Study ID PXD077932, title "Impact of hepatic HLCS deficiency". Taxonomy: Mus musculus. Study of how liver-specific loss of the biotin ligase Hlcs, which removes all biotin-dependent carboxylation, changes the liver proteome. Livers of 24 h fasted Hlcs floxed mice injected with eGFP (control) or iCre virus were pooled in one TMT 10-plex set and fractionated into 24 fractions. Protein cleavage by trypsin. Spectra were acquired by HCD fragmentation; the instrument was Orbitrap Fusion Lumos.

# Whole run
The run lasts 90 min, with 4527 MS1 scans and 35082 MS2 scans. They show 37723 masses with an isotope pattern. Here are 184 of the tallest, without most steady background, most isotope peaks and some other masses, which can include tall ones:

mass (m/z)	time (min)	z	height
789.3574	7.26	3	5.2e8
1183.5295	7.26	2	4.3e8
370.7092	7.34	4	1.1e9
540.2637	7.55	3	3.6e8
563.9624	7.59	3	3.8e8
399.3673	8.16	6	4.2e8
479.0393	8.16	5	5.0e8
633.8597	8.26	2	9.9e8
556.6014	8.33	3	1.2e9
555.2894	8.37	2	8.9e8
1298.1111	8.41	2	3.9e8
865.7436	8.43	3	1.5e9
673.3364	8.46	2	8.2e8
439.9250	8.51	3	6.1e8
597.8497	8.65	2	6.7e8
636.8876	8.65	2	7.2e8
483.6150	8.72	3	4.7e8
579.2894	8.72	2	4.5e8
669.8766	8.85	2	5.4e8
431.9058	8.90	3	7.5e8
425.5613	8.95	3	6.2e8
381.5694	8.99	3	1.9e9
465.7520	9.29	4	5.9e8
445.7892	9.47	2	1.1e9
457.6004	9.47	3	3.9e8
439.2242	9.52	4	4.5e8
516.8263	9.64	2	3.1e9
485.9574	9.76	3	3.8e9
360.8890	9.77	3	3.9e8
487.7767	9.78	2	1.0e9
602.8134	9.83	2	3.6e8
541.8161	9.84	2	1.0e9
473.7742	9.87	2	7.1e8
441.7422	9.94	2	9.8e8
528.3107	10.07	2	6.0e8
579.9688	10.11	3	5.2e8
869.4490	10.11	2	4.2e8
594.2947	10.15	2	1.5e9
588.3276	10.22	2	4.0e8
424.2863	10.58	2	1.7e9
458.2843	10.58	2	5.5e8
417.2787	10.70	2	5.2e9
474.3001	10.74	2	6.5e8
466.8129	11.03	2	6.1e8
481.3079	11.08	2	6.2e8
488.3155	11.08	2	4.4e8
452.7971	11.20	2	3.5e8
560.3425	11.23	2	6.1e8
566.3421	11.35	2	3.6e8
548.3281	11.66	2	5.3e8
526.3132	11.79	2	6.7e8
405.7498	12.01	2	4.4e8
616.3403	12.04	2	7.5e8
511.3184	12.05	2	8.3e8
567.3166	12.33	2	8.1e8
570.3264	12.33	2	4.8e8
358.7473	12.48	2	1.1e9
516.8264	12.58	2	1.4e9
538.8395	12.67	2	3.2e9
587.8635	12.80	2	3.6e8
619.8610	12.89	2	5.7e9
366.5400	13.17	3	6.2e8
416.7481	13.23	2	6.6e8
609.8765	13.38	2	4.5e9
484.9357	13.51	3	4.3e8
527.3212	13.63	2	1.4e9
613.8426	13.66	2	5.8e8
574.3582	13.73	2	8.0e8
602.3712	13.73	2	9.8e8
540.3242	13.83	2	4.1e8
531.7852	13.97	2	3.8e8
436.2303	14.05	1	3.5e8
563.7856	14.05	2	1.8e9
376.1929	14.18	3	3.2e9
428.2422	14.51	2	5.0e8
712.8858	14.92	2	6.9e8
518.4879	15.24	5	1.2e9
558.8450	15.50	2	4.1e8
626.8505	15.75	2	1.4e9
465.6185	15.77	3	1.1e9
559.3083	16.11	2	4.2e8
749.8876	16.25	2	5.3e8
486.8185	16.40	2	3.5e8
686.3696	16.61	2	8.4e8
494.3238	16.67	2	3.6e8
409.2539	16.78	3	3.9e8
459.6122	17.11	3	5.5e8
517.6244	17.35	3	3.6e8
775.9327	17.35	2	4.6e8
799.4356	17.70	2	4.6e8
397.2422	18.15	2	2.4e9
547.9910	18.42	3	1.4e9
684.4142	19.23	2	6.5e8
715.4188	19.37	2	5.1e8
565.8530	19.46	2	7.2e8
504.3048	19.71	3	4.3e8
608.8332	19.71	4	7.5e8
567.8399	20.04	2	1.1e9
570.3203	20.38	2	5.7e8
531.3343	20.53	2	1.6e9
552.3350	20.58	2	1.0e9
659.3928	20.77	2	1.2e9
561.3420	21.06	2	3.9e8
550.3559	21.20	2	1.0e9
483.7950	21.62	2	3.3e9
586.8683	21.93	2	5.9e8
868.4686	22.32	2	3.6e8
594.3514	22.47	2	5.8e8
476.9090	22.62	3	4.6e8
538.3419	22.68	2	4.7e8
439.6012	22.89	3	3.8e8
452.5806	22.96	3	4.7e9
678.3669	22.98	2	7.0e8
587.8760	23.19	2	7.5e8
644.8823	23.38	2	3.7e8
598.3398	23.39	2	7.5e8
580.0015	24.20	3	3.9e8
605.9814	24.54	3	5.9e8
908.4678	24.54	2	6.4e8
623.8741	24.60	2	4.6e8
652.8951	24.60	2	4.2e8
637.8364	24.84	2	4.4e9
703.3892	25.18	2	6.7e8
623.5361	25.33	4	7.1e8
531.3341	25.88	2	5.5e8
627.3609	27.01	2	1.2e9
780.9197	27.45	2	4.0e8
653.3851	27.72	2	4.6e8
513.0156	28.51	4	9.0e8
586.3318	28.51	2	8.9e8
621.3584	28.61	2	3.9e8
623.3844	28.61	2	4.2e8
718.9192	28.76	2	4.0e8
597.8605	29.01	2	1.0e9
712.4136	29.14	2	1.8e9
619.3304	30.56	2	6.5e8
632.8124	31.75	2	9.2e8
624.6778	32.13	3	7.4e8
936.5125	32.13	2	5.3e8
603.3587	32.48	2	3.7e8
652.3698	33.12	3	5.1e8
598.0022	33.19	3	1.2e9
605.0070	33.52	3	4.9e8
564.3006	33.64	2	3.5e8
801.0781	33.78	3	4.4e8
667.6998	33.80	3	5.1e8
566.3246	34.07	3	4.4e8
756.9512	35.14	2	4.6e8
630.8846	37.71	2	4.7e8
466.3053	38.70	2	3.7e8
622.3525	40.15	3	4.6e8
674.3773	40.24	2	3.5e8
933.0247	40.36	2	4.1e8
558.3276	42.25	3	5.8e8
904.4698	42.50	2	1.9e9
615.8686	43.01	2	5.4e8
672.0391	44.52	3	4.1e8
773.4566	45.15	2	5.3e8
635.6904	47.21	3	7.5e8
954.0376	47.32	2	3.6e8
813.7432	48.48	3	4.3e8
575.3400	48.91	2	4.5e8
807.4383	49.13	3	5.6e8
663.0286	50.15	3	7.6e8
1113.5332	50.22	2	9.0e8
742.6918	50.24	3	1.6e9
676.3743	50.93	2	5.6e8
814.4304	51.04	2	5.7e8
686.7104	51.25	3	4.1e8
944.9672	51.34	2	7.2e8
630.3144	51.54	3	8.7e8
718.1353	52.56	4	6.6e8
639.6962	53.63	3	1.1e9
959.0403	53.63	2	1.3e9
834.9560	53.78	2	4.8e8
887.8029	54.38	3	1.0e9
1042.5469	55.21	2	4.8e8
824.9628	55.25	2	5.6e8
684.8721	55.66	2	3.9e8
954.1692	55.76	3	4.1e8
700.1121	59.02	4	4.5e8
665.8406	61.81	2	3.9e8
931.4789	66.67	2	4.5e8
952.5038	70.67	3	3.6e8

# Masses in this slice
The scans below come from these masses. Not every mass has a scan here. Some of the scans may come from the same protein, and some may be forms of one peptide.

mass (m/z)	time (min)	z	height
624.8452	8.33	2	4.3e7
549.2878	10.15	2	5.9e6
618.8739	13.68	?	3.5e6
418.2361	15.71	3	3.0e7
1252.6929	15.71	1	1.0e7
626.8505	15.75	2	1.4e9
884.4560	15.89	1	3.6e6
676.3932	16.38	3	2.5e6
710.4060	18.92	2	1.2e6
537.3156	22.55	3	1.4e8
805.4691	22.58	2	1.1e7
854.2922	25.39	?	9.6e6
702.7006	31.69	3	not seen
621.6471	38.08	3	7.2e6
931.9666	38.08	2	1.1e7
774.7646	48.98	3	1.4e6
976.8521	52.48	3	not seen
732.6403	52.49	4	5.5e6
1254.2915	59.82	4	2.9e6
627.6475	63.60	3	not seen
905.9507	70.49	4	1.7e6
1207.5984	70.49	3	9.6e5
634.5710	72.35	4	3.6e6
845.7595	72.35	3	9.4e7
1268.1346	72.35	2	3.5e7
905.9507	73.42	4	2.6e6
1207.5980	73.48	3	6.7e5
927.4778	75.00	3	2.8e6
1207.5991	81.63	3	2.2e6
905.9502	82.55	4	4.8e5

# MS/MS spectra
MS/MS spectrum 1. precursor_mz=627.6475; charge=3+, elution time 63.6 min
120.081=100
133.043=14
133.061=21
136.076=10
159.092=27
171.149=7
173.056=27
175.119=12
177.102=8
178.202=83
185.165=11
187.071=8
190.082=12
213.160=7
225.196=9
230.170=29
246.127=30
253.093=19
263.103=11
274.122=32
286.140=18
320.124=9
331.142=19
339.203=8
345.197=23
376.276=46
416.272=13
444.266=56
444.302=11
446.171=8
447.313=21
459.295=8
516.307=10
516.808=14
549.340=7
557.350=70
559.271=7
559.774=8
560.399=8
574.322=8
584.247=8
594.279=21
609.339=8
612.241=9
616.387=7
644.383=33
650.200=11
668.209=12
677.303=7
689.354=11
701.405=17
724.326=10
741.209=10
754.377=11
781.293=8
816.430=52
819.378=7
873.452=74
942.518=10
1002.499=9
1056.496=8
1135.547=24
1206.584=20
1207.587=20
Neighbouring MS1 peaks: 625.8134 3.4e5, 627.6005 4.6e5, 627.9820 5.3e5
Assignment: [TMT6plex]-DVLSGDGFDAVIC[Carbamidomethyl]LGN
Certainty: 0.99
Other candidates: none
From: Glycine N-methyltransferase (Gnmt, Q9QXF8)
Peaks accounted for: 120.08: immonium F | 873.45: b7 | 557.35: b3 | 444.27: b2 | 816.43: b6 | 644.38: b4 | 274.12: int IC[Carbamidomethyl] | 246.13: int IC[Carbamidomethyl]-28 | 230.17: cleaved tag | 173.06: y2-17 | 1135.55: b9 | 345.20: b1 | 133.06: y1 | 1207.59: b10 13C | 1206.58: b10 | 331.14: int C[Carbamidomethyl]LG | 286.14: y3-17 | 701.41: b5 | 133.04: immonium C(cam) | 416.27: a2 | 190.08: y2 | 263.10: int FD | 185.17: int VL-28 | 320.12: int DGF | 187.07: int DA | 446.17: y4-17 | 616.39: a4 | 213.16: int VL

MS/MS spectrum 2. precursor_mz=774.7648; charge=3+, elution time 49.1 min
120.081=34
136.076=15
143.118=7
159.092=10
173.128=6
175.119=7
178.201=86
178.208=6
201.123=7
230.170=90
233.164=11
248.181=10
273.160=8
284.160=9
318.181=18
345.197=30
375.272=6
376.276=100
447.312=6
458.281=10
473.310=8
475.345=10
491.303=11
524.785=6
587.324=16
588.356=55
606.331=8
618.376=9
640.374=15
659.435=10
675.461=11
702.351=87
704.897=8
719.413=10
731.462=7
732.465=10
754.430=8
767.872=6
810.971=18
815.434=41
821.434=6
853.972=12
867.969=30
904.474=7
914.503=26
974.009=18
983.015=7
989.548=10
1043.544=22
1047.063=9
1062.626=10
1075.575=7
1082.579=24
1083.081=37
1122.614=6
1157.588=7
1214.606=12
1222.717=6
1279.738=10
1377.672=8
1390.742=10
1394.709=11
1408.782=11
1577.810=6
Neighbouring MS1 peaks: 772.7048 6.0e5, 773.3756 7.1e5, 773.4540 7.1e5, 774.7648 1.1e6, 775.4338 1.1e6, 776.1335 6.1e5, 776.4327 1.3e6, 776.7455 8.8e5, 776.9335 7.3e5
Assignment: [TMT6plex]-DLEDIVEGGGYK[TMT6plex]PDK[TMT6plex]
Certainty: 0.99
Other candidates: none
From: CD99 antigen-like protein 2 (Cd99l2, Q8BIF0)
Peaks accounted for: 376.28: y1 | 230.17: cleaved tag | 702.35: b4 | 588.36: y3 | 815.43: b5 | 867.97: b12^2+ | 345.20: b1 | 914.50: b6 | 1043.54: b7 | 974.01: b14^2+ | 810.97: y11^2+ | 587.32: b3 | 640.37: y8^2+ | 136.08: immonium Y | 1214.61: b10 | 1408.78: y9 | 491.30: y2 | 1279.74: y8 | 458.28: b2 | 989.55: y14^2+ | 473.31: y4^2+ | 704.90: y9^2+ | 1377.67: b11 | 754.43: y10^2+ | 1157.59: b9 | 1222.72: y7

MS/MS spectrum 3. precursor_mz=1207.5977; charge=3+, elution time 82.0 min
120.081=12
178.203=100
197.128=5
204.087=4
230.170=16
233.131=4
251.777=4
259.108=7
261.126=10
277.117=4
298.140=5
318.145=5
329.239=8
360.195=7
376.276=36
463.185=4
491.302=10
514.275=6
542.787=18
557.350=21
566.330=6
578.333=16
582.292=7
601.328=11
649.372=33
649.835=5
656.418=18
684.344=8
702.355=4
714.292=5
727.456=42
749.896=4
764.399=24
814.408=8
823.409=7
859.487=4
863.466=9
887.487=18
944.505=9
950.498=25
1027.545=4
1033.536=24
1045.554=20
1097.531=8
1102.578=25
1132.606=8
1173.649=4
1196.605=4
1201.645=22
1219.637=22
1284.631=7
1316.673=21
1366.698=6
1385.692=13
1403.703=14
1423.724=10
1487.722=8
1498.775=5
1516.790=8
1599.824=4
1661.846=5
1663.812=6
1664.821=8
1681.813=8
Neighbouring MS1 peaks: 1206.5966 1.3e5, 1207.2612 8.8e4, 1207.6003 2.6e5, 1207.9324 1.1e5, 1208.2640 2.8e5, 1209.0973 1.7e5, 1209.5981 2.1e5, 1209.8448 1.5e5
Assignment: [TMT6plex]-VLDVAC[Carbamidomethyl]GTGVDSIM[Oxidation]LVEEGFSVM[Oxidation]SVDASDK[TMT6plex]
Certainty: 0.99
Other candidates: none
From: Glycine N-methyltransferase (Gnmt, Q9QXF8)
Peaks accounted for: 727.46: b5 | 376.28: y1 | 649.37: y4 | 1102.58: b9 | 950.50: y7 | 1033.54: y8-64 | 764.40: y5 | 1219.64: y10-64 | 1201.65: b10 | 1316.67: b11 | 557.35: b3 | 1045.55: b8 | 887.49: b6 | 656.42: b4 | 230.17: cleaved tag | 578.33: y3 | 1403.70: b12 | 1385.69: b12-18 | 120.08: immonium F | 261.13: int IM[Oxidation] | 1423.72: y12-64 | 491.30: y2 | 863.47: y6 | 944.51: b7 | 1132.61: y9-64 | 1097.53: y8 | 1516.79: b13 | 1681.81: y14-64 | 329.24: b1 | 1664.82: b14 13C | 1487.72: y12 | 360.20: int M[Oxidation]LV | 1663.81: b14 | 1366.70: y11-64 | 1498.78: b13-18 | 233.13: int IM[Oxidation]-28 | 1196.61: y9 | 463.19: int DSIM[Oxidation] | 1173.65: a10 | 1599.82: b14-64 | 859.49: a6 | 1027.55: b8-18

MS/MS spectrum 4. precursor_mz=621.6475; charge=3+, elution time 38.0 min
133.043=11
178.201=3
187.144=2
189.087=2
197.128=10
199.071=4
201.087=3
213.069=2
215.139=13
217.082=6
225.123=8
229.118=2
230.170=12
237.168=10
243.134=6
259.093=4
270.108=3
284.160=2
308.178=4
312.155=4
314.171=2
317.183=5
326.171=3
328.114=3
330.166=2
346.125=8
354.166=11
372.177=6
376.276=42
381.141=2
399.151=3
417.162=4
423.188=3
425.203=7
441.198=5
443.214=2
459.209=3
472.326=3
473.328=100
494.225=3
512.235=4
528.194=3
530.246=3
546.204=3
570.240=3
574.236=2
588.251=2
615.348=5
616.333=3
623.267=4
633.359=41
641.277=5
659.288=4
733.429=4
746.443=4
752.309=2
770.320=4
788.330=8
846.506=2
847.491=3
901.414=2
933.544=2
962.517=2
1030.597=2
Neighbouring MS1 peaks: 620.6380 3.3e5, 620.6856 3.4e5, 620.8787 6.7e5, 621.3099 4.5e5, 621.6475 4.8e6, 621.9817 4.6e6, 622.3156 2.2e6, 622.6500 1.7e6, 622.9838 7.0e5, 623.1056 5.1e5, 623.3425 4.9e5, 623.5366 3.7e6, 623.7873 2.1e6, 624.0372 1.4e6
Assignment: ELEASEELDTIC[Carbamidomethyl]PK[TMT6plex]
Certainty: 0.99
Other candidates: none
From: Glutaredoxin-3 (Glrx3, Q9CQM9)
Peaks accounted for: 473.33: y2 | 376.28: y1 | 633.36: y3 | 215.14: a2 | 230.17: cleaved tag | 354.17: b3-18 | 133.04: immonium C(cam) | 237.17: y2^2+ | 346.13: int SEE | 225.12: b2-18 | 788.33: b7 | 425.20: b4-18 | 243.13: b2 | 372.18: b3 | 217.08: int SE | 641.28: b6-18 | 317.18: y3^2+ | 615.35: y3-18 | 512.24: b5-18 | 770.32: b7-18 | 417.16: int EASE | 199.07: int SE-18 | 746.44: y4 | 659.29: b6 | 312.16: int LDT-18 | 259.09: int EE | 328.11: int SEE-18 | 616.33: y3-17 | 201.09: int EA | 530.25: b5 | 847.49: y5 | 459.21: int SEEL | 962.52: y6 | 330.17: int LDT | 443.21: b4 | 189.09: int SE-28 | 901.41: b8 | 314.17: int LEA | 229.12: int LD

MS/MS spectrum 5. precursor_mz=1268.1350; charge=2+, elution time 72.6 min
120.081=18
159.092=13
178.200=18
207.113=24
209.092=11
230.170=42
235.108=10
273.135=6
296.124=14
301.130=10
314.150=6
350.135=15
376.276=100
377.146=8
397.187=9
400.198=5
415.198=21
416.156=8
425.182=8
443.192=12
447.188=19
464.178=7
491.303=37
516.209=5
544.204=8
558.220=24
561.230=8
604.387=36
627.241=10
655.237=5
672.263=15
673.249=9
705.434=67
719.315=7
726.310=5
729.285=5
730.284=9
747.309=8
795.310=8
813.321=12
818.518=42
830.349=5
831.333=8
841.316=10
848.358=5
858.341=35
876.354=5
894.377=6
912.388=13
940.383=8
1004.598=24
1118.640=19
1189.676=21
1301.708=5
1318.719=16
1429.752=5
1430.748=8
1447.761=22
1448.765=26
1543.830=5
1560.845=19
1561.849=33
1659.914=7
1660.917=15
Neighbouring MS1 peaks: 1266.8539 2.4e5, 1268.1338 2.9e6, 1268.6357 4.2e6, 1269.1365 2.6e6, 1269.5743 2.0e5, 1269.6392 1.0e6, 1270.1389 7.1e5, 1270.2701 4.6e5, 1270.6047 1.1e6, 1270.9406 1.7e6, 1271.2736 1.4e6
Assignment: EPSFDNWVIEEANWLTLDK[TMT6plex]
Certainty: 0.99
Other candidates: none
From: Glycine N-methyltransferase (Gnmt, Q9QXF8)
Peaks accounted for: 376.28: y1 | 705.43: y4 | 230.17: cleaved tag | 818.52: y5 | 491.30: y2 | 604.39: y3 | 858.34: b7-18 | 1561.85: y11 13C | 1448.77: y10 13C | 207.11: int SF-28 | 558.22: b5-18 | 1004.60: y6 | 1447.76: y10 | 1189.68: y8 | 447.19: int PSFD | 1560.85: y11 | 1118.64: y7 | 120.08: immonium F | 1318.72: y9 | 672.26: b6-18 | 350.14: int SFD | 296.12: b3-18 | 159.09: immonium W | 443.19: b4-18 | 209.09: b2-18 | 301.13: int NW | 235.11: int SF | 673.25: b6-17 | 377.15: int FDN | 561.23: int PSFDN | 747.31: int PSFDNW | 416.16: int DNW | 1430.75: y10-17 | 1659.91: y12 | 464.18: int SFDN | 273.14: int NW-28 | 1543.83: y11-17 | 848.36: a7 | 1429.75: y10-18 | 400.20: int NWV | 876.35: b7

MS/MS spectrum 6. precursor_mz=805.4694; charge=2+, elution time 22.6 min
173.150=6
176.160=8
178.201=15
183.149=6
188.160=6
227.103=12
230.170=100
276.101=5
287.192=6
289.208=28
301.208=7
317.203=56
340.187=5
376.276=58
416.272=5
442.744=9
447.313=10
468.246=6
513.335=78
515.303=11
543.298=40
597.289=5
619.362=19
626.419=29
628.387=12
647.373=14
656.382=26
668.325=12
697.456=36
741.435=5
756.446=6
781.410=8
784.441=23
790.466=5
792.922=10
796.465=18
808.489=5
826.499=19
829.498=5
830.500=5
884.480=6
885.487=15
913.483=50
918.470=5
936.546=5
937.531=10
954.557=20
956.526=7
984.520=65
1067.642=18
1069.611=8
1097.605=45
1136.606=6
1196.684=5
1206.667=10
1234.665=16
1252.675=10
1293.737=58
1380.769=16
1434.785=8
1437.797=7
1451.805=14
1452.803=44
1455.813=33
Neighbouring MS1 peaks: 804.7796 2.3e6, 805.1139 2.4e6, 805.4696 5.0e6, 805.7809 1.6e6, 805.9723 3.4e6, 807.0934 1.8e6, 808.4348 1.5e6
Assignment: [TMT6plex]-SPEIQEALHK[TMT6plex]
Certainty: 0.99
Other candidates: none
From: Sterol 26-hydroxylase, mitochondrial (Cyp27a1, Q9DBG1)
Peaks accounted for: 230.17: cleaved tag | 513.34: y2 | 984.52: b7 | 376.28: y1 | 1293.74: y9 | 317.20: b1 | 913.48: b6 | 1097.61: b8 | 543.30: b3 | 697.46: y4 | 626.42: y3 | 289.21: a1 | 656.38: b4 | 784.44: b5 | 954.56: y6 | 826.50: y5 | 796.47: p-18^2+ | 1067.64: y7 | 1234.67: b9 | 885.49: a6 | 647.37: y9^2+ | 227.10: int PE | 628.39: a4 | 668.33: int PEIQEA | 515.30: a3 | 937.53: y6-17 | 1206.67: a9 | 1069.61: a8 | 956.53: a7 | 468.25: int PEIQ | 756.45: a5 | 936.55: y6-18 | 597.29: int PEIQE | 1196.68: y8 | 340.19: int PEI | 808.49: y5-18

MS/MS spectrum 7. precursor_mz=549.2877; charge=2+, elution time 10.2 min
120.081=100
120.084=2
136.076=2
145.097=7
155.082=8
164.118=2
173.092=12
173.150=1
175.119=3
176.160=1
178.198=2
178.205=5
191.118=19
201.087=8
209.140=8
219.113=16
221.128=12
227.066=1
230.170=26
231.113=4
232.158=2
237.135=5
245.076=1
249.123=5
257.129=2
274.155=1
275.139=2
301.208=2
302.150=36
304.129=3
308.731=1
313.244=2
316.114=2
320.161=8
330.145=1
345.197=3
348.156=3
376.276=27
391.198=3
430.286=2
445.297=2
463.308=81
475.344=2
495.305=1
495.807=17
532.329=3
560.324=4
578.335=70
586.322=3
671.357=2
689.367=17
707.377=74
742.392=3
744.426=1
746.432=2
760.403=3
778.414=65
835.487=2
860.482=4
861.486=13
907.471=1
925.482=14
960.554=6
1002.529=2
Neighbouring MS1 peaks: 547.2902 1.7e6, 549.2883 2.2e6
Assignment: ATFAEDSK[TMT6plex]
Certainty: 0.99
Other candidates: none
From: Endothelin-converting enzyme 1 (Ece1, Q4PZA2)
Peaks accounted for: 120.08: immonium F | 463.31: y2 | 707.38: y4 | 578.34: y3 | 778.41: y5 | 302.15: b3-18 | 376.28: y1 | 230.17: cleaved tag | 191.12: int FA-28 | 689.37: y4-18 | 219.11: int FA | 925.48: y6 | 173.09: b2 | 221.13: int TF-28 | 155.08: b2-18 | 201.09: int AE | 320.16: b3 | 145.10: a2 | 249.12: int TF | 560.32: y3-18 | 231.11: int TF-18 | 760.40: y5-18 | 391.20: b4 | 348.16: int FAE | 445.30: y2-18 | 316.11: int AED | 330.15: int FAE-18 | 907.47: y6-18 | 227.07: int ED-18 | 245.08: int ED

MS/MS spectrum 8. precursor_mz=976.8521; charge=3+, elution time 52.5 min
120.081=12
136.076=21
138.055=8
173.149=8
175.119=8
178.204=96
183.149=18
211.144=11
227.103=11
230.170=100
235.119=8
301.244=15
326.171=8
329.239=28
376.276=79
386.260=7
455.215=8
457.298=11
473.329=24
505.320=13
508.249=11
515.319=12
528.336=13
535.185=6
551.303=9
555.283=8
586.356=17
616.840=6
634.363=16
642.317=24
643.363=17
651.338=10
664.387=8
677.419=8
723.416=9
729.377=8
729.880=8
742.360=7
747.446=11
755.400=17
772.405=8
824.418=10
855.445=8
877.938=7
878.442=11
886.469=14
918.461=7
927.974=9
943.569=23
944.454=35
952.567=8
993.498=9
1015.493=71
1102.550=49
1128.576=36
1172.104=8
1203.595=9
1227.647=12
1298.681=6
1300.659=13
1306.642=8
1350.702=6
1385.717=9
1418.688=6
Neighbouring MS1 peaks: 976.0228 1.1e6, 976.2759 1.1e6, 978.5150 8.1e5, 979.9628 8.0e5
Assignment: [TMT6plex]-VWAHYEERPVEEVMPVLEEK[TMT6plex] via the M+1 peak
Certainty: 0.99
Other candidates: none
From: Staphylococcal nuclease domain-containing protein 1 (Snd1, Q78PY7)
Peaks accounted for: 230.17: cleaved tag | 376.28: y1 | 329.24: b1 | 642.32: b8-17^2+ | 943.57: y6 | 136.08: immonium Y | 586.36: b3 | 634.36: y3 | 301.24: a1 | 505.32: y2 | 1300.66: b8 | 515.32: b2 | 747.45: y4 | 878.44: b12^2+ 13C | 1203.60: b18-17^2+ | 723.42: b4 | 455.22: int PVEE | 326.17: int PVE | 918.46: b13-18^2+ | 877.94: b12^2+

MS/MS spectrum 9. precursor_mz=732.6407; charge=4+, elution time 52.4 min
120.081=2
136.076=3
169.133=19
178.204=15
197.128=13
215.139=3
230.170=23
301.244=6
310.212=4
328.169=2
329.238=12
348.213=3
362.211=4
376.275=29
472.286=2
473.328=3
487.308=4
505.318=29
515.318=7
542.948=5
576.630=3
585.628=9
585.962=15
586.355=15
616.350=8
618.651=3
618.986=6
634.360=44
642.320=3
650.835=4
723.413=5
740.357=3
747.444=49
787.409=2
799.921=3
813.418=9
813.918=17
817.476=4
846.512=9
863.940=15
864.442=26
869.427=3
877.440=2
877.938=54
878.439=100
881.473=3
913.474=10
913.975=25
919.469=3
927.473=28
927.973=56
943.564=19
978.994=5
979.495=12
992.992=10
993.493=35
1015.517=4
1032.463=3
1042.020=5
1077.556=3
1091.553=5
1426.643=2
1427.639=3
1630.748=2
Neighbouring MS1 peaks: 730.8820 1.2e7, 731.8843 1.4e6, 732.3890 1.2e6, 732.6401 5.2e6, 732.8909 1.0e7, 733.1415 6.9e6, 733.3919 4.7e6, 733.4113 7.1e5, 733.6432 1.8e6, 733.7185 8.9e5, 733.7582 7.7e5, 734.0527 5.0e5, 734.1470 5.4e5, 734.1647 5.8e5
Assignment: [TMT6plex]-VWAHYEERPVEEVMPVLEEK[TMT6plex]
Certainty: 0.99
Other candidates: none
From: Staphylococcal nuclease domain-containing protein 1 (Snd1, Q78PY7)
Peaks accounted for: 878.44: b12^2+ 13C | 927.97: b13^2+ 13C | 877.94: b12^2+ | 747.44: y4 | 634.36: y3 | 505.32: y2 | 376.28: y1 | 927.47: b13^2+ | 230.17: cleaved tag | 943.56: y6 | 169.13: int PV-28 | 585.96: b12^3+ 13C | 586.36: b3 | 197.13: int PV | 329.24: b1 | 992.99: b14^2+ | 846.51: y5 | 813.42: b11^2+ | 585.63: b12^3+ | 616.35: y3-18 | 515.32: b2 | 301.24: a1 | 723.41: b4 | 362.21: b4^2+ | 1015.52: b6 | 487.31: y2-18 | 650.84: b8^2+ | 310.21: int PVL | 642.32: b8-17^2+ | 136.08: immonium Y | 618.65: b13^3+ | 869.43: b12-17^2+ | 472.29: y6^2+ | 328.17: int VMP

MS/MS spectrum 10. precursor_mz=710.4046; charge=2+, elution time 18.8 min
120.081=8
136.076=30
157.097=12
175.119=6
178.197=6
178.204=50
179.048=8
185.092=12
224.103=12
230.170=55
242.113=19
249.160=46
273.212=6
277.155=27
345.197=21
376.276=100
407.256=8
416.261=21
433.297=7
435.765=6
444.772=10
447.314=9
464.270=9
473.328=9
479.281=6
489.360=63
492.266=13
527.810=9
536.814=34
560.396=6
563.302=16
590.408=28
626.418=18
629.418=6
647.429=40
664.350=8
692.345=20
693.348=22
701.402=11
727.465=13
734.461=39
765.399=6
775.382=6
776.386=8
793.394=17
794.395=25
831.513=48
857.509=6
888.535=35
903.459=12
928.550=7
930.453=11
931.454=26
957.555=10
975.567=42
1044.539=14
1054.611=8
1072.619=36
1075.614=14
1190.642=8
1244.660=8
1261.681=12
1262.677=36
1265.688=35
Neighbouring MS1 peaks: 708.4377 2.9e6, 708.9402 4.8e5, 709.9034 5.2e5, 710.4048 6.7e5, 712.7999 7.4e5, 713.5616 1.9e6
Assignment: YLAPSGPSGTLK[TMT6plex]
Certainty: 0.99
Other candidates: none
From: Fascin (Fscn1, Q61553)
Peaks accounted for: 376.28: y1 | 489.36: y2 | 230.17: cleaved tag | 831.51: y6 | 249.16: a2 | 975.57: y8 | 647.43: y4 | 734.46: y5 | 1072.62: y9 | 888.54: y7 | 536.81: y9^2+ | 136.08: immonium Y | 590.41: y3 | 277.16: b2 | 931.45: b10 | 416.26: y6^2+ | 242.11: int PSG | 1044.54: b11 | 224.10: int PSG-18 | 157.10: int PS-28 | 903.46: a10 | 185.09: int PS | 701.40: p-18^2+ | 444.77: y7^2+ | 957.56: y8-18 | 527.81: y9-18^2+ | 407.26: y6-18^2+ | 1054.61: y9-18 | 435.77: y7-18^2+ | 629.42: y4-18 | 479.28: y8-18^2+

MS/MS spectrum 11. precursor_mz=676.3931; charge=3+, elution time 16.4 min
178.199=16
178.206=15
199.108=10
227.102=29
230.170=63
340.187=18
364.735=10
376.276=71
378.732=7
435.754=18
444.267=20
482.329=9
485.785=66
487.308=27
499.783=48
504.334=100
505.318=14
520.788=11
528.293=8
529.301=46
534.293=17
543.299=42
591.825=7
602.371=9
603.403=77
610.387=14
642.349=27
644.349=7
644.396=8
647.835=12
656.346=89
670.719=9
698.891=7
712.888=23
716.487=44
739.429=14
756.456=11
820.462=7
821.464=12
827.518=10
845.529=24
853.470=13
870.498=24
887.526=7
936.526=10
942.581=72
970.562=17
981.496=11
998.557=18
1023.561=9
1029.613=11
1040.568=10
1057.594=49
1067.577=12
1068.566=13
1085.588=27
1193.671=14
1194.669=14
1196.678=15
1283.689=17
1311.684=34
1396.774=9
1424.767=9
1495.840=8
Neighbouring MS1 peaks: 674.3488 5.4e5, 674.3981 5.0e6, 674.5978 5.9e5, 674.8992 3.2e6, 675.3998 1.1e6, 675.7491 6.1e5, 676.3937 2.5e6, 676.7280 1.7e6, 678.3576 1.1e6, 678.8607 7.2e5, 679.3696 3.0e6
Assignment: [TMT6plex]-RLQENQSPELVQK[TMT6plex]
Certainty: 0.99
Other candidates: none
From: Protein OS-9 (Os9, Q8K2C7)
Peaks accounted for: 504.33: y2 | 656.35: b9^2+ | 603.40: y3 | 942.58: y6 | 376.28: y1 | 230.17: cleaved tag | 1057.59: a7 | 499.78: b6^2+ | 716.49: y4 | 543.30: b7^2+ | 1311.68: b9 | 227.10: int PE | 1085.59: b7 | 487.31: y2-17 | 870.50: b5 | 845.53: y5 | 712.89: b10^2+ | 998.56: b6 | 435.75: b5^2+ | 340.19: int PEL | 534.29: b7-18^2+ | 1283.69: a9 | 970.56: a6 | 739.43: b4-17 | 610.39: b3-17 | 853.47: b5-17 | 1068.57: b7-17 | 1067.58: b7-18 | 647.84: b9-17^2+ | 1029.61: y7 | 756.46: b4 | 199.11: int PE-28 | 827.52: y5-18 | 670.72: p-17^3+ | 1424.77: b10 | 1396.77: a10 | 482.33: b2-17 | 591.83: b8^2+ | 378.73: b4^2+

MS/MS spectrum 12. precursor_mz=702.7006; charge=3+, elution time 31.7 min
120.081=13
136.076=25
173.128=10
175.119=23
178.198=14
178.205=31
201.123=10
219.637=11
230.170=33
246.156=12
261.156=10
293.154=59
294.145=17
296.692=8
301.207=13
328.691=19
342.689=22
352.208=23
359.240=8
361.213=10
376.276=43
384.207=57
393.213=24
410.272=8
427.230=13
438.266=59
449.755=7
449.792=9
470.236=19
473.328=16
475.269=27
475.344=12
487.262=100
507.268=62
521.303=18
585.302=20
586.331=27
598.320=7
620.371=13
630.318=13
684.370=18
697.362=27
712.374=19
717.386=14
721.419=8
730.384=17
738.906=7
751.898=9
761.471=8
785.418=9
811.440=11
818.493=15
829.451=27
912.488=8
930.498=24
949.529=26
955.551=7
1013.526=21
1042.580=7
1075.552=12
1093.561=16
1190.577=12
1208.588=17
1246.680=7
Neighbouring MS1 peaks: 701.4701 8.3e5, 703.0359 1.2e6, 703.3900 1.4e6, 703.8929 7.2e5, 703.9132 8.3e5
Assignment: none found

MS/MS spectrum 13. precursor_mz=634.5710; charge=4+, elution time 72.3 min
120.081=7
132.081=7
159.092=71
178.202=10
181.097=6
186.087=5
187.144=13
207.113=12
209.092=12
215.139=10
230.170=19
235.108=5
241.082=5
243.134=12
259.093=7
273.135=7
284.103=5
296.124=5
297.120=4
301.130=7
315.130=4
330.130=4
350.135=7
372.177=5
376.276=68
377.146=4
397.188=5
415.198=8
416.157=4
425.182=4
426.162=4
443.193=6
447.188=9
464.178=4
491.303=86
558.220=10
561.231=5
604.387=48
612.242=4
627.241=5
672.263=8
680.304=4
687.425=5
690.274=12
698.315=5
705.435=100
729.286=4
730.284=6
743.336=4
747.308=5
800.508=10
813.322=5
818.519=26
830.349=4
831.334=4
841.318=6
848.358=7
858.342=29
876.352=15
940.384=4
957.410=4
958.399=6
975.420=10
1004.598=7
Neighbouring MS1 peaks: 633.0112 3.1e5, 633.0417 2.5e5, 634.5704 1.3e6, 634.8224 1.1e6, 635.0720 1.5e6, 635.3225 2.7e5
The same neutral mass as scan 5, at another charge and at about the same time. Shared peaks include scan 5's b7, y1, y2, y3, y4, y5 and y6.
Assignment: EPSFDNWVIEEANWLTLDK[TMT6plex]
Certainty: 0.99
Other candidates: none
From: Glycine N-methyltransferase (Gnmt, Q9QXF8)
Peaks accounted for: 705.44: y4 | 491.30: y2 | 159.09: immonium W | 376.28: y1 | 604.39: y3 | 858.34: b7-18 | 818.52: y5 | 230.17: cleaved tag | 876.35: b7 | 187.14: int LT-28 | 207.11: int SF-28 | 243.13: int IE | 690.27: b6 | 209.09: b2-18 | 800.51: y5-18 | 558.22: b5-18 | 215.14: int LT | 975.42: b8 | 447.19: int PSFD | 672.26: b6-18 | 259.09: int EE | 301.13: int NW | 273.14: int NW-28 | 1004.60: y6 | 120.08: immonium F | 350.14: int SFD | 848.36: a7 | 958.40: b8-17 | 443.19: b4-18 | 235.11: int SF | 241.08: int EE-18 | 296.12: b3-18 | 747.31: int PSFDNW | 372.18: int IEE | 186.09: int AN | 687.43: y4-18 | 561.23: int PSFDN | 464.18: int SFDN | 315.13: int EAN | 330.13: int EEA | 957.41: b8-18 | 377.15: int FDN | 297.12: int EAN-18 | 416.16: int DNW

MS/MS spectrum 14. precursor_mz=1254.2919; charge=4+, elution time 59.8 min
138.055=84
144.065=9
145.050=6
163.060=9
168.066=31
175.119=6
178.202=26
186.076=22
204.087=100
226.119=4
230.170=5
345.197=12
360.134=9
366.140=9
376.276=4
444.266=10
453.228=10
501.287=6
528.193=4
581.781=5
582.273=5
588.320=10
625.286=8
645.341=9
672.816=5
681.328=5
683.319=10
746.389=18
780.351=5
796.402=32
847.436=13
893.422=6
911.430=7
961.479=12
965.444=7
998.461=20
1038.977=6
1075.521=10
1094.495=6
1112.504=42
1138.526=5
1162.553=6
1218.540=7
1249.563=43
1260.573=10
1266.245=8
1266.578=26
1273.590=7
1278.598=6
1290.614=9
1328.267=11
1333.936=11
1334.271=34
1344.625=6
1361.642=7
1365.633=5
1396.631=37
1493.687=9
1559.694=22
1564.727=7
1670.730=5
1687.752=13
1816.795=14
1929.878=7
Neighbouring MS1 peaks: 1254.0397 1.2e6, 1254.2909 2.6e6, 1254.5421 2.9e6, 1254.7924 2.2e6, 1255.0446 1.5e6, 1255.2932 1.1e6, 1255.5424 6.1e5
Assignment: [TMT6plex]-DVGSGTTN[Glycan:HexNAc2Hex5]NSQAC[Carbamidomethyl]AQFLEQYFHNSDLTEFMR via the M+1 peak
Certainty: 0.90
Other candidates: none
From: Tripeptidyl-peptidase 1 (Tpp1, O89023)
Peaks accounted for: 204.09: ox HexNAc | 138.06: ox HexNAc fragment | 1249.56: y10 | 1112.50: y9 | 1396.63: y11 | 1334.27: Y1^3+ 13C | 796.40: y6 | 168.07: ox HexNAc-2H2O | 1266.58: Y0^3+ 13C | 1559.69: y12 | 186.08: ox HexNAc-H2O | 998.46: y8 | 746.39: b6 | 1816.80: y14 | 1687.75: y13 | 847.44: b7 | 345.20: b1 | 961.48: b8 | 1333.94: Y1^3+ | 683.32: y5 | 1075.52: b9 | 444.27: b2 | 588.32: b4 | 453.23: y3 | 366.14: ox HexHexNAc | 144.07: ox HexNAc fragment | 1290.61: b11 | 360.13: int QAC[Carbamidomethyl] | 645.34: b5 | 625.29: y10^2+ | 1266.25: Y0^3+ | 1218.54: y19^2+ | 1361.64: b12 | 911.43: y7 | 1273.59: b11-17 | 1929.88: y15 | 965.44: y15^2+ | 1162.55: b10 | 175.12: y1 | 1038.98: y16^2+ | 1344.63: b12-17 | 501.29: b3 | 893.42: y7-18 | 1094.50: y9-18 | 1670.73: y13-17 | 230.17: cleaved tag | 1138.53: y18^2+ | 780.35: y12^2+ | 582.27: y4 | 528.19: ox Hex2HexNAc

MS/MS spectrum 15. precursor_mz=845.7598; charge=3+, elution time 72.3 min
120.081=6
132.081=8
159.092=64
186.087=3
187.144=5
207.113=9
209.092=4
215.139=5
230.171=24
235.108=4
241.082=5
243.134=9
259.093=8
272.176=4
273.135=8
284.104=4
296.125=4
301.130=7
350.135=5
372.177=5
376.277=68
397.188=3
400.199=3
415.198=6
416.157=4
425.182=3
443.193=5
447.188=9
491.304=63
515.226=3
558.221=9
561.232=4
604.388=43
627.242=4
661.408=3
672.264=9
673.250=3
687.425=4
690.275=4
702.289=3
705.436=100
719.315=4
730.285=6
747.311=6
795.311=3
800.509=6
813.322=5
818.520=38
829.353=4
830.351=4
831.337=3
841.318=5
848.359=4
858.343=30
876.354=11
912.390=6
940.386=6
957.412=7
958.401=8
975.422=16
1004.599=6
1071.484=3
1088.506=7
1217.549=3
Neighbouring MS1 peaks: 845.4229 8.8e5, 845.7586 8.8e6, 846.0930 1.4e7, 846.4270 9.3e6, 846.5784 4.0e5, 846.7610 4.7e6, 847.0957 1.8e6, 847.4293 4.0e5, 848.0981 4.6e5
The same neutral mass as scan 5, in a different charge state and at about the same time. Shared peaks include that scan's b7, y1, y2, y3, y4, y5 and y6.
Assignment: EPSFDNWVIEEANWLTLDK[TMT6plex]
Certainty: 0.99
Other candidates: none
From: Glycine N-methyltransferase (Gnmt, Q9QXF8)
Peaks accounted for: 705.44: y4 | 376.28: y1 | 159.09: immonium W | 491.30: y2 | 604.39: y3 | 818.52: y5 | 858.34: b7-18 | 230.17: cleaved tag | 975.42: b8 | 876.35: b7 | 243.13: int IE | 672.26: b6-18 | 447.19: int PSFD | 207.11: int SF-28 | 558.22: b5-18 | 273.14: int NW-28 | 259.09: int EE | 958.40: b8-17 | 301.13: int NW | 1088.51: b9 | 957.41: b8-18 | 747.31: int PSFDNW | 1004.60: y6 | 800.51: y5-18 | 120.08: immonium F | 350.14: int SFD | 215.14: int LT | 443.19: b4-18 | 187.14: int LT-28 | 241.08: int EE-18 | 372.18: int IEE | 209.09: b2-18 | 296.13: b3-18 | 561.23: int PSFDN | 416.16: int DNW | 687.43: y4-18 | 690.28: b6 | 848.36: a7 | 235.11: int SF | 400.20: int NWV | 515.23: int DNWV | 186.09: int AN | 1071.48: b9-17 | 673.25: b6-17 | 1217.55: b10

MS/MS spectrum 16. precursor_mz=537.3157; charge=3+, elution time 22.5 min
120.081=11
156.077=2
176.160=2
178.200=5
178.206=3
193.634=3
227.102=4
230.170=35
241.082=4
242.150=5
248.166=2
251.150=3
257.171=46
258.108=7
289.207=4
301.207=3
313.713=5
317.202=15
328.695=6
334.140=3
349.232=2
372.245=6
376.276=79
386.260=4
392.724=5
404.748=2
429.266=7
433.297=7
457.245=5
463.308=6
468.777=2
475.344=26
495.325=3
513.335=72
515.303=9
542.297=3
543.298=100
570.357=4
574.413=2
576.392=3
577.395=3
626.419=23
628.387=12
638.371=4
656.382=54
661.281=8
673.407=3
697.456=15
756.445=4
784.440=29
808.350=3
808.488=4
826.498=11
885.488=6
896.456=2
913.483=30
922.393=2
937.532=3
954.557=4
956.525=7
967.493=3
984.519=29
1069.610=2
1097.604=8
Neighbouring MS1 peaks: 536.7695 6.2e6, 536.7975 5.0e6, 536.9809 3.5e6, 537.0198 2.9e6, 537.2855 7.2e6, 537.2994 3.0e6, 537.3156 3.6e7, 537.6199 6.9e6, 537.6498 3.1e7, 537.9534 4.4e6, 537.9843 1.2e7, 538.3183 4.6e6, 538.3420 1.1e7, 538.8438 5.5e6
Same neutral mass as scan 6, at another charge and at about the same time. The peaks in common include scan 6's b7, b8, y1, y2, y3, y4, y5 and y6.
Assignment: [TMT6plex]-SPEIQEALHK[TMT6plex]
Certainty: 0.99
Other candidates: none
From: Sterol 26-hydroxylase, mitochondrial (Cyp27a1, Q9DBG1)
Peaks accounted for: 543.30: b3 | 376.28: y1 | 513.34: y2 | 656.38: b4 | 257.17: y2^2+ | 230.17: cleaved tag | 913.48: b6 | 984.52: b7 | 784.44: b5 | 626.42: y3 | 697.46: y4 | 317.20: b1 | 628.39: a4 | 826.50: y5 | 515.30: a3 | 1097.60: b8 | 258.11: int QE | 956.53: a7 | 885.49: a6 | 313.71: y3^2+ | 242.15: int IQ | 227.10: int PE | 808.49: y5-18 | 386.26: a2 | 954.56: y6 | 638.37: b4-18 | 756.45: a5 | 289.21: a1 | 937.53: y6-17 | 251.15: int LH | 495.33: y2-18 | 967.49: b7-17 | 349.23: y4^2+ | 468.78: y6-18^2+ | 896.46: b6-17 | 404.75: y5-18^2+ | 1069.61: a8

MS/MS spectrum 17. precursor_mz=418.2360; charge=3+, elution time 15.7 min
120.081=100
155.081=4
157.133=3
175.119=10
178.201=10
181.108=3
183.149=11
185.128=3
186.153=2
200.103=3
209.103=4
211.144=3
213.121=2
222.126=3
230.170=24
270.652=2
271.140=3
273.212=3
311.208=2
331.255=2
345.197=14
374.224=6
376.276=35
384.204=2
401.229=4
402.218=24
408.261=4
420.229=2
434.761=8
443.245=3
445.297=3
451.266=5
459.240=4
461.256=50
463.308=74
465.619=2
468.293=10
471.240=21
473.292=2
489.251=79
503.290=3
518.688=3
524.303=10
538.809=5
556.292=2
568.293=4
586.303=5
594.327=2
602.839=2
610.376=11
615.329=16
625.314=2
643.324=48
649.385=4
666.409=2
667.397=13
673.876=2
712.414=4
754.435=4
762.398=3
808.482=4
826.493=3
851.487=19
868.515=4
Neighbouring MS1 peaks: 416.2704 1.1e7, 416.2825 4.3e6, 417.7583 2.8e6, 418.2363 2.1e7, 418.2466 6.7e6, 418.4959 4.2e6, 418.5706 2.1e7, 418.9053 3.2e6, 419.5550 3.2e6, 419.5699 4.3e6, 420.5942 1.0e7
Assignment: [TMT6plex]-DGSPGFSK[TMT6plex]
Certainty: 0.99
Other candidates: none
From: Glycine N-methyltransferase (Gnmt, Q9QXF8)
Peaks accounted for: 120.08: immonium F | 489.25: b3 | 463.31: y2 | 461.26: a3 | 643.32: b5 | 376.28: y1 | 402.22: b2 | 230.17: cleaved tag | 471.24: b3-18 | 851.49: y6 | 615.33: a5 | 345.20: b1 | 667.40: y4 | 610.38: y3 | 374.22: a2 | 586.30: b4 | 155.08: int PG | 568.29: b4-18 | 649.39: y4-18 | 445.30: y2-18 | 384.20: b2-18 | 625.31: b5-18

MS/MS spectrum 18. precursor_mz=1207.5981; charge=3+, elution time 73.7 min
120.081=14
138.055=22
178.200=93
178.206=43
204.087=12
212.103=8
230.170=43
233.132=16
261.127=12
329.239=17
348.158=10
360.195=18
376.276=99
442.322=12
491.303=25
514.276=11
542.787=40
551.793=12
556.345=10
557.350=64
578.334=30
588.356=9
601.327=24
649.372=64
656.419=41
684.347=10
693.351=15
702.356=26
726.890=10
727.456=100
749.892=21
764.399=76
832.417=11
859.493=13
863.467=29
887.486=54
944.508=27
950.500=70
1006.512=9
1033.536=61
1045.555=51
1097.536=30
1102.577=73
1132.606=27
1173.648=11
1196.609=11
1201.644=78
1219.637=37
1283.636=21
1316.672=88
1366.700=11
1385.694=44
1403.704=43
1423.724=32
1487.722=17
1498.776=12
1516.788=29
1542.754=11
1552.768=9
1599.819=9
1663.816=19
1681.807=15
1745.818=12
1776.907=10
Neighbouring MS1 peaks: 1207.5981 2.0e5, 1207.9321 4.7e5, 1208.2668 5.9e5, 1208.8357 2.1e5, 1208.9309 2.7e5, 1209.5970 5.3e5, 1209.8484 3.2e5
The same precursor as scan 3, but 8 min earlier. Shared peaks include scan 3's y3, y4, y5, y6, y7, y8, y9 and y12.
Assignment: [TMT6plex]-VLDVAC[Carbamidomethyl]GTGVDSIM[Oxidation]LVEEGFSVM[Oxidation]SVDASDK[TMT6plex]
Certainty: 0.99
Other candidates: none
From: Glycine N-methyltransferase (Gnmt, Q9QXF8)
Peaks accounted for: 727.46: b5 | 376.28: y1 | 1316.67: b11 | 1201.64: b10 | 764.40: y5 | 1102.58: b9 | 950.50: y7 | 649.37: y4 | 557.35: b3 | 1033.54: y8-64 | 887.49: b6 | 1045.56: b8 | 1385.69: b12-18 | 1403.70: b12 | 230.17: cleaved tag | 656.42: b4 | 1219.64: y10-64 | 1423.72: y12-64 | 578.33: y3 | 1097.54: y8 | 1516.79: b13 | 863.47: y6 | 1132.61: y9-64 | 944.51: b7 | 491.30: y2 | 1283.64: y10 | 1663.82: b14 | 360.20: int M[Oxidation]LV | 1487.72: y12 | 329.24: b1 | 233.13: int IM[Oxidation]-28 | 1681.81: y14-64 | 120.08: immonium F | 859.49: a6 | 261.13: int IM[Oxidation] | 1745.82: y14 | 1498.78: b13-18 | 442.32: b2 | 1173.65: a10 | 1196.61: y9 | 1366.70: y11-64 | 348.16: int SIM[Oxidation] | 1776.91: b15 | 1599.82: b14-64 | 1552.77: y13-64

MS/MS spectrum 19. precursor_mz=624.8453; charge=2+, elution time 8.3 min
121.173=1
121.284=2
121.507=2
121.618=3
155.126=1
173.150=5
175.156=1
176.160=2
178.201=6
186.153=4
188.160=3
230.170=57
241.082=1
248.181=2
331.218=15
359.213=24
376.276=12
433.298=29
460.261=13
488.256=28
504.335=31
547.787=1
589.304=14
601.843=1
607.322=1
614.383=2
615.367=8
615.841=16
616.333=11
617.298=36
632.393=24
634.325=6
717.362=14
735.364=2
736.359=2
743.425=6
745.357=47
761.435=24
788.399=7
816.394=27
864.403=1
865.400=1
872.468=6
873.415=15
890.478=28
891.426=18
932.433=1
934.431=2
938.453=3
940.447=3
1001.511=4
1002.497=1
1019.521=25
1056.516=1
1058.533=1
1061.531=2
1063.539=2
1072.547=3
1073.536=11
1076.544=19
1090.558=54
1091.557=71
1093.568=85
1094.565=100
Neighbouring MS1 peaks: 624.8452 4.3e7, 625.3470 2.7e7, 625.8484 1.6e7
Assignment: [TMT6plex]-EEEQAGK[TMT6plex]
Certainty: 0.99
Other candidates: none
From: Serrate RNA effector molecule homolog (Srrt, Q99MR6) (or a close relative)
Peaks accounted for: 230.17: cleaved tag | 745.36: b4 | 617.30: b3 | 504.34: y3 | 433.30: y2 | 488.26: b2 | 890.48: y6 | 816.39: b5 | 359.21: b1 | 761.44: y5 | 632.39: y4 | 615.84: p-18^2+ | 331.22: a1 | 873.42: b6 | 589.30: a3 | 717.36: a4 | 460.26: a2 | 376.28: y1 | 616.33: p-17^2+ | 615.37: y4-17 | 788.40: a5 | 872.47: y6-18 | 743.43: y5-18 | 614.38: y4-18

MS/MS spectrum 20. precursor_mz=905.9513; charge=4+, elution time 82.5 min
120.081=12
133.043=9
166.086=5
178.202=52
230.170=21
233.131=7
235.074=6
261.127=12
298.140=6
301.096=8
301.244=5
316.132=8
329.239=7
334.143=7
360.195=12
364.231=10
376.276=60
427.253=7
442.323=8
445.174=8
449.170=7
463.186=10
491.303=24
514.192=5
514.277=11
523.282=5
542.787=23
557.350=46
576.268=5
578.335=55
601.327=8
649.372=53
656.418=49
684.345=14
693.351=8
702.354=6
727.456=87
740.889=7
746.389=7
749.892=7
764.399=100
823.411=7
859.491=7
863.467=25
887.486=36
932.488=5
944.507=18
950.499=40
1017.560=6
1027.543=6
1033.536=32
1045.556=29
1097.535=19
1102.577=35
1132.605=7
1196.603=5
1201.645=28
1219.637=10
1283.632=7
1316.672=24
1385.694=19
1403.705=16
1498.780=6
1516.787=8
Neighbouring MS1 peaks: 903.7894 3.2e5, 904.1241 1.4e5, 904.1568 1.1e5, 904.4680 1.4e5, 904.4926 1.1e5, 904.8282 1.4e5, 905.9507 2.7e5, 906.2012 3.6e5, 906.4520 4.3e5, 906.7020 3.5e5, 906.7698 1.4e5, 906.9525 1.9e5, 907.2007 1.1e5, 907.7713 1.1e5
Same neutral mass as scan 18, in a different charge state, but 9 min later. The peaks in common include that scan's y3, y4, y5, y6, y7, y8, y9 and y10.
Assignment: [TMT6plex]-VLDVAC[Carbamidomethyl]GTGVDSIM[Oxidation]LVEEGFSVM[Oxidation]SVDASDK[TMT6plex]
Certainty: 0.99
Other candidates: none
From: Glycine N-methyltransferase (Gnmt, Q9QXF8)
Peaks accounted for: 764.40: y5 | 727.46: b5 | 376.28: y1 | 578.34: y3 | 649.37: y4 | 656.42: b4 | 557.35: b3 | 950.50: y7 | 887.49: b6 | 1102.58: b9 | 1033.54: y8-64 | 1045.56: b8 | 1201.65: b10 | 863.47: y6 | 1316.67: b11 | 491.30: y2 | 230.17: cleaved tag | 1097.54: y8 | 1385.69: b12-18 | 944.51: b7 | 1403.71: b12 | 261.13: int IM[Oxidation] | 120.08: immonium F | 360.20: int M[Oxidation]LV | 463.19: int DSIM[Oxidation] | 1219.64: y10-64 | 133.04: immonium C(cam) | 1516.79: b13 | 316.13: int EGF-18 | 442.32: b2 | 449.17: int M[Oxidation]SVD | 329.24: b1 | 1132.61: y9-64 | 1283.63: y10 | 746.39: y5-18 | 233.13: int IM[Oxidation]-28 | 334.14: int EGF | 859.49: a6 | 1027.54: b8-18 | 1498.78: b13-18 | 1017.56: a8 | 235.07: int M[Oxidation]S | 1196.60: y9 | 301.24: a1 | 932.49: y7-18

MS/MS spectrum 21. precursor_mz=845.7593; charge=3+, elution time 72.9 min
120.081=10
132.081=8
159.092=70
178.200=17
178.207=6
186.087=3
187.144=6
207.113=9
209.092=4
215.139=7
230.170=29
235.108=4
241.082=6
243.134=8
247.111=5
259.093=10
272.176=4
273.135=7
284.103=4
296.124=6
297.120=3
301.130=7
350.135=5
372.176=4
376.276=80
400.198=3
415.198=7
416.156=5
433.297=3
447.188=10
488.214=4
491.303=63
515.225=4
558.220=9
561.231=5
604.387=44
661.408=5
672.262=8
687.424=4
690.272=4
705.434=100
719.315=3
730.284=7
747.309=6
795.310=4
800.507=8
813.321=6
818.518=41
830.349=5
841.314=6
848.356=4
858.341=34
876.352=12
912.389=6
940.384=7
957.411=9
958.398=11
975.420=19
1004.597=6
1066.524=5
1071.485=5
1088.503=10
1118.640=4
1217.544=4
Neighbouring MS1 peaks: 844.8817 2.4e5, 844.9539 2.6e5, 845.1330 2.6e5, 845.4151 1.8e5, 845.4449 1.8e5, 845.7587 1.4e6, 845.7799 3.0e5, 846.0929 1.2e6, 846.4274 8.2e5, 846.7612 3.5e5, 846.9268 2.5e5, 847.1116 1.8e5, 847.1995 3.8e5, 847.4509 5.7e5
Same neutral mass as scan 5, at another charge and at about the same time. The peaks in common include scan 5's b7, y1, y2, y3, y4, y5, y6 and y7.
Assignment: EPSFDNWVIEEANWLTLDK[TMT6plex]
Certainty: 0.99
Other candidates: none
From: Glycine N-methyltransferase (Gnmt, Q9QXF8)
Peaks accounted for: 705.43: y4 | 376.28: y1 | 159.09: immonium W | 491.30: y2 | 604.39: y3 | 818.52: y5 | 858.34: b7-18 | 230.17: cleaved tag | 975.42: b8 | 876.35: b7 | 958.40: b8-17 | 120.08: immonium F | 447.19: int PSFD | 1088.50: b9 | 259.09: int EE | 558.22: b5-18 | 957.41: b8-18 | 207.11: int SF-28 | 672.26: b6-18 | 800.51: y5-18 | 243.13: int IE | 301.13: int NW | 215.14: int LT | 273.14: int NW-28 | 241.08: int EE-18 | 747.31: int PSFDNW | 1004.60: y6 | 187.14: int LT-28 | 296.12: b3-18 | 416.16: int DNW | 350.14: int SFD | 1071.49: b9-17 | 561.23: int PSFDN | 235.11: int SF | 209.09: b2-18 | 1217.54: b10 | 372.18: int IEE | 848.36: a7 | 687.42: y4-18 | 515.23: int DNWV | 1118.64: y7 | 690.27: b6 | 186.09: int AN | 400.20: int NWV

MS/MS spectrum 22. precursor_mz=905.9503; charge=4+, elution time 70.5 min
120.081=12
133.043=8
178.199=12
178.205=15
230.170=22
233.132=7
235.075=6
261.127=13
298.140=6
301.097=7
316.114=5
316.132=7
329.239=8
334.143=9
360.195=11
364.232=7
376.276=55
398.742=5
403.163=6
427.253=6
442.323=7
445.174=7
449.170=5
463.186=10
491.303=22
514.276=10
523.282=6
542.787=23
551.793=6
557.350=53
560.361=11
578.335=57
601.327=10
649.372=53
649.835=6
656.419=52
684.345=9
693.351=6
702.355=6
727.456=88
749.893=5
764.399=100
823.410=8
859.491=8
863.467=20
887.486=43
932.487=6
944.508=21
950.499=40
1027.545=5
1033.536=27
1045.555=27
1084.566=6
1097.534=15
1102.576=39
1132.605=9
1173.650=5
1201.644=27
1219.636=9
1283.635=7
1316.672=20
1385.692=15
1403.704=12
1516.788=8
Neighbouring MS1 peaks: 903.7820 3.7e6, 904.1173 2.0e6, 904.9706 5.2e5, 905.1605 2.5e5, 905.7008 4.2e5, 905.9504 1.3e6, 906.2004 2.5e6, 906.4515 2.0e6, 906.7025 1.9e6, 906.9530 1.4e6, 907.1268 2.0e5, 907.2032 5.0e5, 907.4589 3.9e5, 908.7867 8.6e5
The same neutral mass as scan 18, in a different charge state, but 3 min earlier. Recurring here: that scan's y2, y3, y4, y5, y6, y7, y8 and y10.
Assignment: [TMT6plex]-VLDVAC[Carbamidomethyl]GTGVDSIM[Oxidation]LVEEGFSVM[Oxidation]SVDASDK[TMT6plex]
Certainty: 0.99
Other candidates: none
From: Glycine N-methyltransferase (Gnmt, Q9QXF8)
Peaks accounted for: 764.40: y5 | 727.46: b5 | 578.34: y3 | 376.28: y1 | 649.37: y4 | 557.35: b3 | 656.42: b4 | 887.49: b6 | 950.50: y7 | 1102.58: b9 | 1033.54: y8-64 | 1045.56: b8 | 1201.64: b10 | 491.30: y2 | 230.17: cleaved tag | 944.51: b7 | 863.47: y6 | 1316.67: b11 | 1097.53: y8 | 1385.69: b12-18 | 261.13: int IM[Oxidation] | 1403.70: b12 | 120.08: immonium F | 360.20: int M[Oxidation]LV | 463.19: int DSIM[Oxidation] | 1219.64: y10-64 | 334.14: int SVM[Oxidation] | 1132.61: y9-64 | 133.04: immonium C(cam) | 329.24: b1 | 859.49: a6 | 1516.79: b13 | 442.32: b2 | 233.13: int IM[Oxidation]-28 | 316.13: int SVM[Oxidation]-18 | 1283.64: y10 | 1084.57: b9-18 | 235.08: int M[Oxidation]S | 932.49: y7-18 | 449.17: int M[Oxidation]SVD | 1173.65: a10 | 316.11: int EEG | 1027.55: b8-18

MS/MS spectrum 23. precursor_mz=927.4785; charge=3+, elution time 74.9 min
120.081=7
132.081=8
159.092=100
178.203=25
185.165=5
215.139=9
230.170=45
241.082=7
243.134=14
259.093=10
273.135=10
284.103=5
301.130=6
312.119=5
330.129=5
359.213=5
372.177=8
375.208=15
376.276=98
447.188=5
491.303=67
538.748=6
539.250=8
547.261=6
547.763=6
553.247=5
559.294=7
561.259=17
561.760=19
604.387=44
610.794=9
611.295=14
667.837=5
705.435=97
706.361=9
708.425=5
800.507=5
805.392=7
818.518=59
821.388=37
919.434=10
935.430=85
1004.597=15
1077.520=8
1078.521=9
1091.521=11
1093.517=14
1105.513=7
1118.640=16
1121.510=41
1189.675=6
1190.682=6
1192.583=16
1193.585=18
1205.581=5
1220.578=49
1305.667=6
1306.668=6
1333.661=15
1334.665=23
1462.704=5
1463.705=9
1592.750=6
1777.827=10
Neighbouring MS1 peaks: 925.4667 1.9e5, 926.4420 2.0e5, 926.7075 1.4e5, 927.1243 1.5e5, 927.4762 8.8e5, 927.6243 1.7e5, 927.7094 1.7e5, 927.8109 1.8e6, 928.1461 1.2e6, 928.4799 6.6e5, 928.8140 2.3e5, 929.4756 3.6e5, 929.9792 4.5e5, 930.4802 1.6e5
Against scan 15, this peptide measures about 245.16 Da heavier. Recurring here: that scan's y1, y2, y3, y4, y5 and y6. Shifted by that mass: that scan's b6 to 935.43, b7 to 1121.51, b8 to 1220.58, b9 to 1333.66, b10 to 1462.70.
Assignment: [TMT6plex]-EP[Oxidation]SFDNWVIEEANWLTLDK[TMT6plex]
Certainty: 0.70
Other candidates: none
From: Glycine N-methyltransferase (Gnmt, Q9QXF8), if the peptide is right
Peaks accounted for: 159.09: immonium W | 376.28: y1 | 705.44: y4 | 935.43: b6 | 491.30: y2 | 818.52: y5 | 1220.58: b8 | 230.17: cleaved tag | 604.39: y3 | 1121.51: b7 | 821.39: b5 | 1334.67: b9 13C | 1193.59: a8 13C | 1192.58: a8 | 1118.64: y7 | 1004.60: y6 | 1333.66: b9 | 1093.52: a7 | 243.13: int IE | 259.09: int EE | 273.14: int NW-28 | 706.36: b4 | 215.14: int LT | 372.18: int IEE | 120.08: immonium F | 559.29: b3 | 241.08: int EE-18 | 1306.67: a9 13C | 1305.67: a9 | 301.13: int NW | 1190.68: y8 13C | 1189.68: y8 | 330.13: int EEA | 1462.70: b10 | 800.51: y5-18 | 359.21: b1 | 312.12: int EEA-18

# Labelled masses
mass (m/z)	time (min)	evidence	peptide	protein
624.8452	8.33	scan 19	[TMT6plex]-EEEQAGK[TMT6plex]	Srrt (or a close relative)
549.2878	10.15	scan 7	ATFAEDSK[TMT6plex]	Ece1
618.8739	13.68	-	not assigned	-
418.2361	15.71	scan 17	[TMT6plex]-DGSPGFSK[TMT6plex]	Gnmt
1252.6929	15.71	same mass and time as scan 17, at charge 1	[TMT6plex]-DGSPGFSK[TMT6plex]	Gnmt
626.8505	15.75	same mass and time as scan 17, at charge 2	[TMT6plex]-DGSPGFSK[TMT6plex]	Gnmt
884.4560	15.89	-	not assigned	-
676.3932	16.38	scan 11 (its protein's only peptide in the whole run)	[TMT6plex]-RLQENQSPELVQK[TMT6plex]	Os9 (rests on one peptide)
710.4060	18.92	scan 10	YLAPSGPSGTLK[TMT6plex]	Fscn1
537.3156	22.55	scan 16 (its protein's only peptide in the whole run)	[TMT6plex]-SPEIQEALHK[TMT6plex]	Cyp27a1 (rests on one peptide)
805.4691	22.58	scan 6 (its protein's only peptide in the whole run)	[TMT6plex]-SPEIQEALHK[TMT6plex]	Cyp27a1 (rests on one peptide)
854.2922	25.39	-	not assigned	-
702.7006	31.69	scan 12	not assigned	-
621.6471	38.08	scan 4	ELEASEELDTIC[Carbamidomethyl]PK[TMT6plex]	Glrx3
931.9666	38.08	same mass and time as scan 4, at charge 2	ELEASEELDTIC[Carbamidomethyl]PK[TMT6plex]	Glrx3
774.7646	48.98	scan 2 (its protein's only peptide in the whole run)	[TMT6plex]-DLEDIVEGGGYK[TMT6plex]PDK[TMT6plex]	Cd99l2 (rests on one peptide)
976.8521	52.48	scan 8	[TMT6plex]-VWAHYEERPVEEVMPVLEEK[TMT6plex] via the M+1 peak	Snd1
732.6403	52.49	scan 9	[TMT6plex]-VWAHYEERPVEEVMPVLEEK[TMT6plex]	Snd1
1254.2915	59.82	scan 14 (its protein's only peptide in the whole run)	[TMT6plex]-DVGSGTTN[Glycan:HexNAc2Hex5]NSQAC[Carbamidomethyl]AQFLEQYFHNSDLTEFMR via the M+1 peak	Tpp1 (rests on one peptide)
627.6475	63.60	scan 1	[TMT6plex]-DVLSGDGFDAVIC[Carbamidomethyl]LGN	Gnmt
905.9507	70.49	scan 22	[TMT6plex]-VLDVAC[Carbamidomethyl]GTGVDSIM[Oxidation]LVEEGFSVM[Oxidation]SVDASDK[TMT6plex]	Gnmt
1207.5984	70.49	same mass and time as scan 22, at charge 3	[TMT6plex]-VLDVAC[Carbamidomethyl]GTGVDSIM[Oxidation]LVEEGFSVM[Oxidation]SVDASDK[TMT6plex]	Gnmt
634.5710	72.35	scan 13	EPSFDNWVIEEANWLTLDK[TMT6plex]	Gnmt
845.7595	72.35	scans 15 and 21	EPSFDNWVIEEANWLTLDK[TMT6plex]	Gnmt
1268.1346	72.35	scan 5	EPSFDNWVIEEANWLTLDK[TMT6plex]	Gnmt
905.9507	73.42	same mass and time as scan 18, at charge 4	[TMT6plex]-VLDVAC[Carbamidomethyl]GTGVDSIM[Oxidation]LVEEGFSVM[Oxidation]SVDASDK[TMT6plex]	Gnmt
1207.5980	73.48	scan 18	[TMT6plex]-VLDVAC[Carbamidomethyl]GTGVDSIM[Oxidation]LVEEGFSVM[Oxidation]SVDASDK[TMT6plex]	Gnmt
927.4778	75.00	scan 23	[TMT6plex]-EP[Oxidation]SFDNWVIEEANWLTLDK[TMT6plex] (uncertain)	Gnmt, if the peptide is right
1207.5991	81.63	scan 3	[TMT6plex]-VLDVAC[Carbamidomethyl]GTGVDSIM[Oxidation]LVEEGFSVM[Oxidation]SVDASDK[TMT6plex]	Gnmt
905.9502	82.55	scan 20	[TMT6plex]-VLDVAC[Carbamidomethyl]GTGVDSIM[Oxidation]LVEEGFSVM[Oxidation]SVDASDK[TMT6plex]	Gnmt

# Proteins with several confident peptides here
- Scans 1, 3, 5, 13, 15, 17, 18, 20, 21 and 22: 4 peptides of Glycine N-methyltransferase (Gnmt, Q9QXF8). These scans cover residues 61-90, 105-139 and 231-238 of its 293 residues. Scan 23 may belong here too.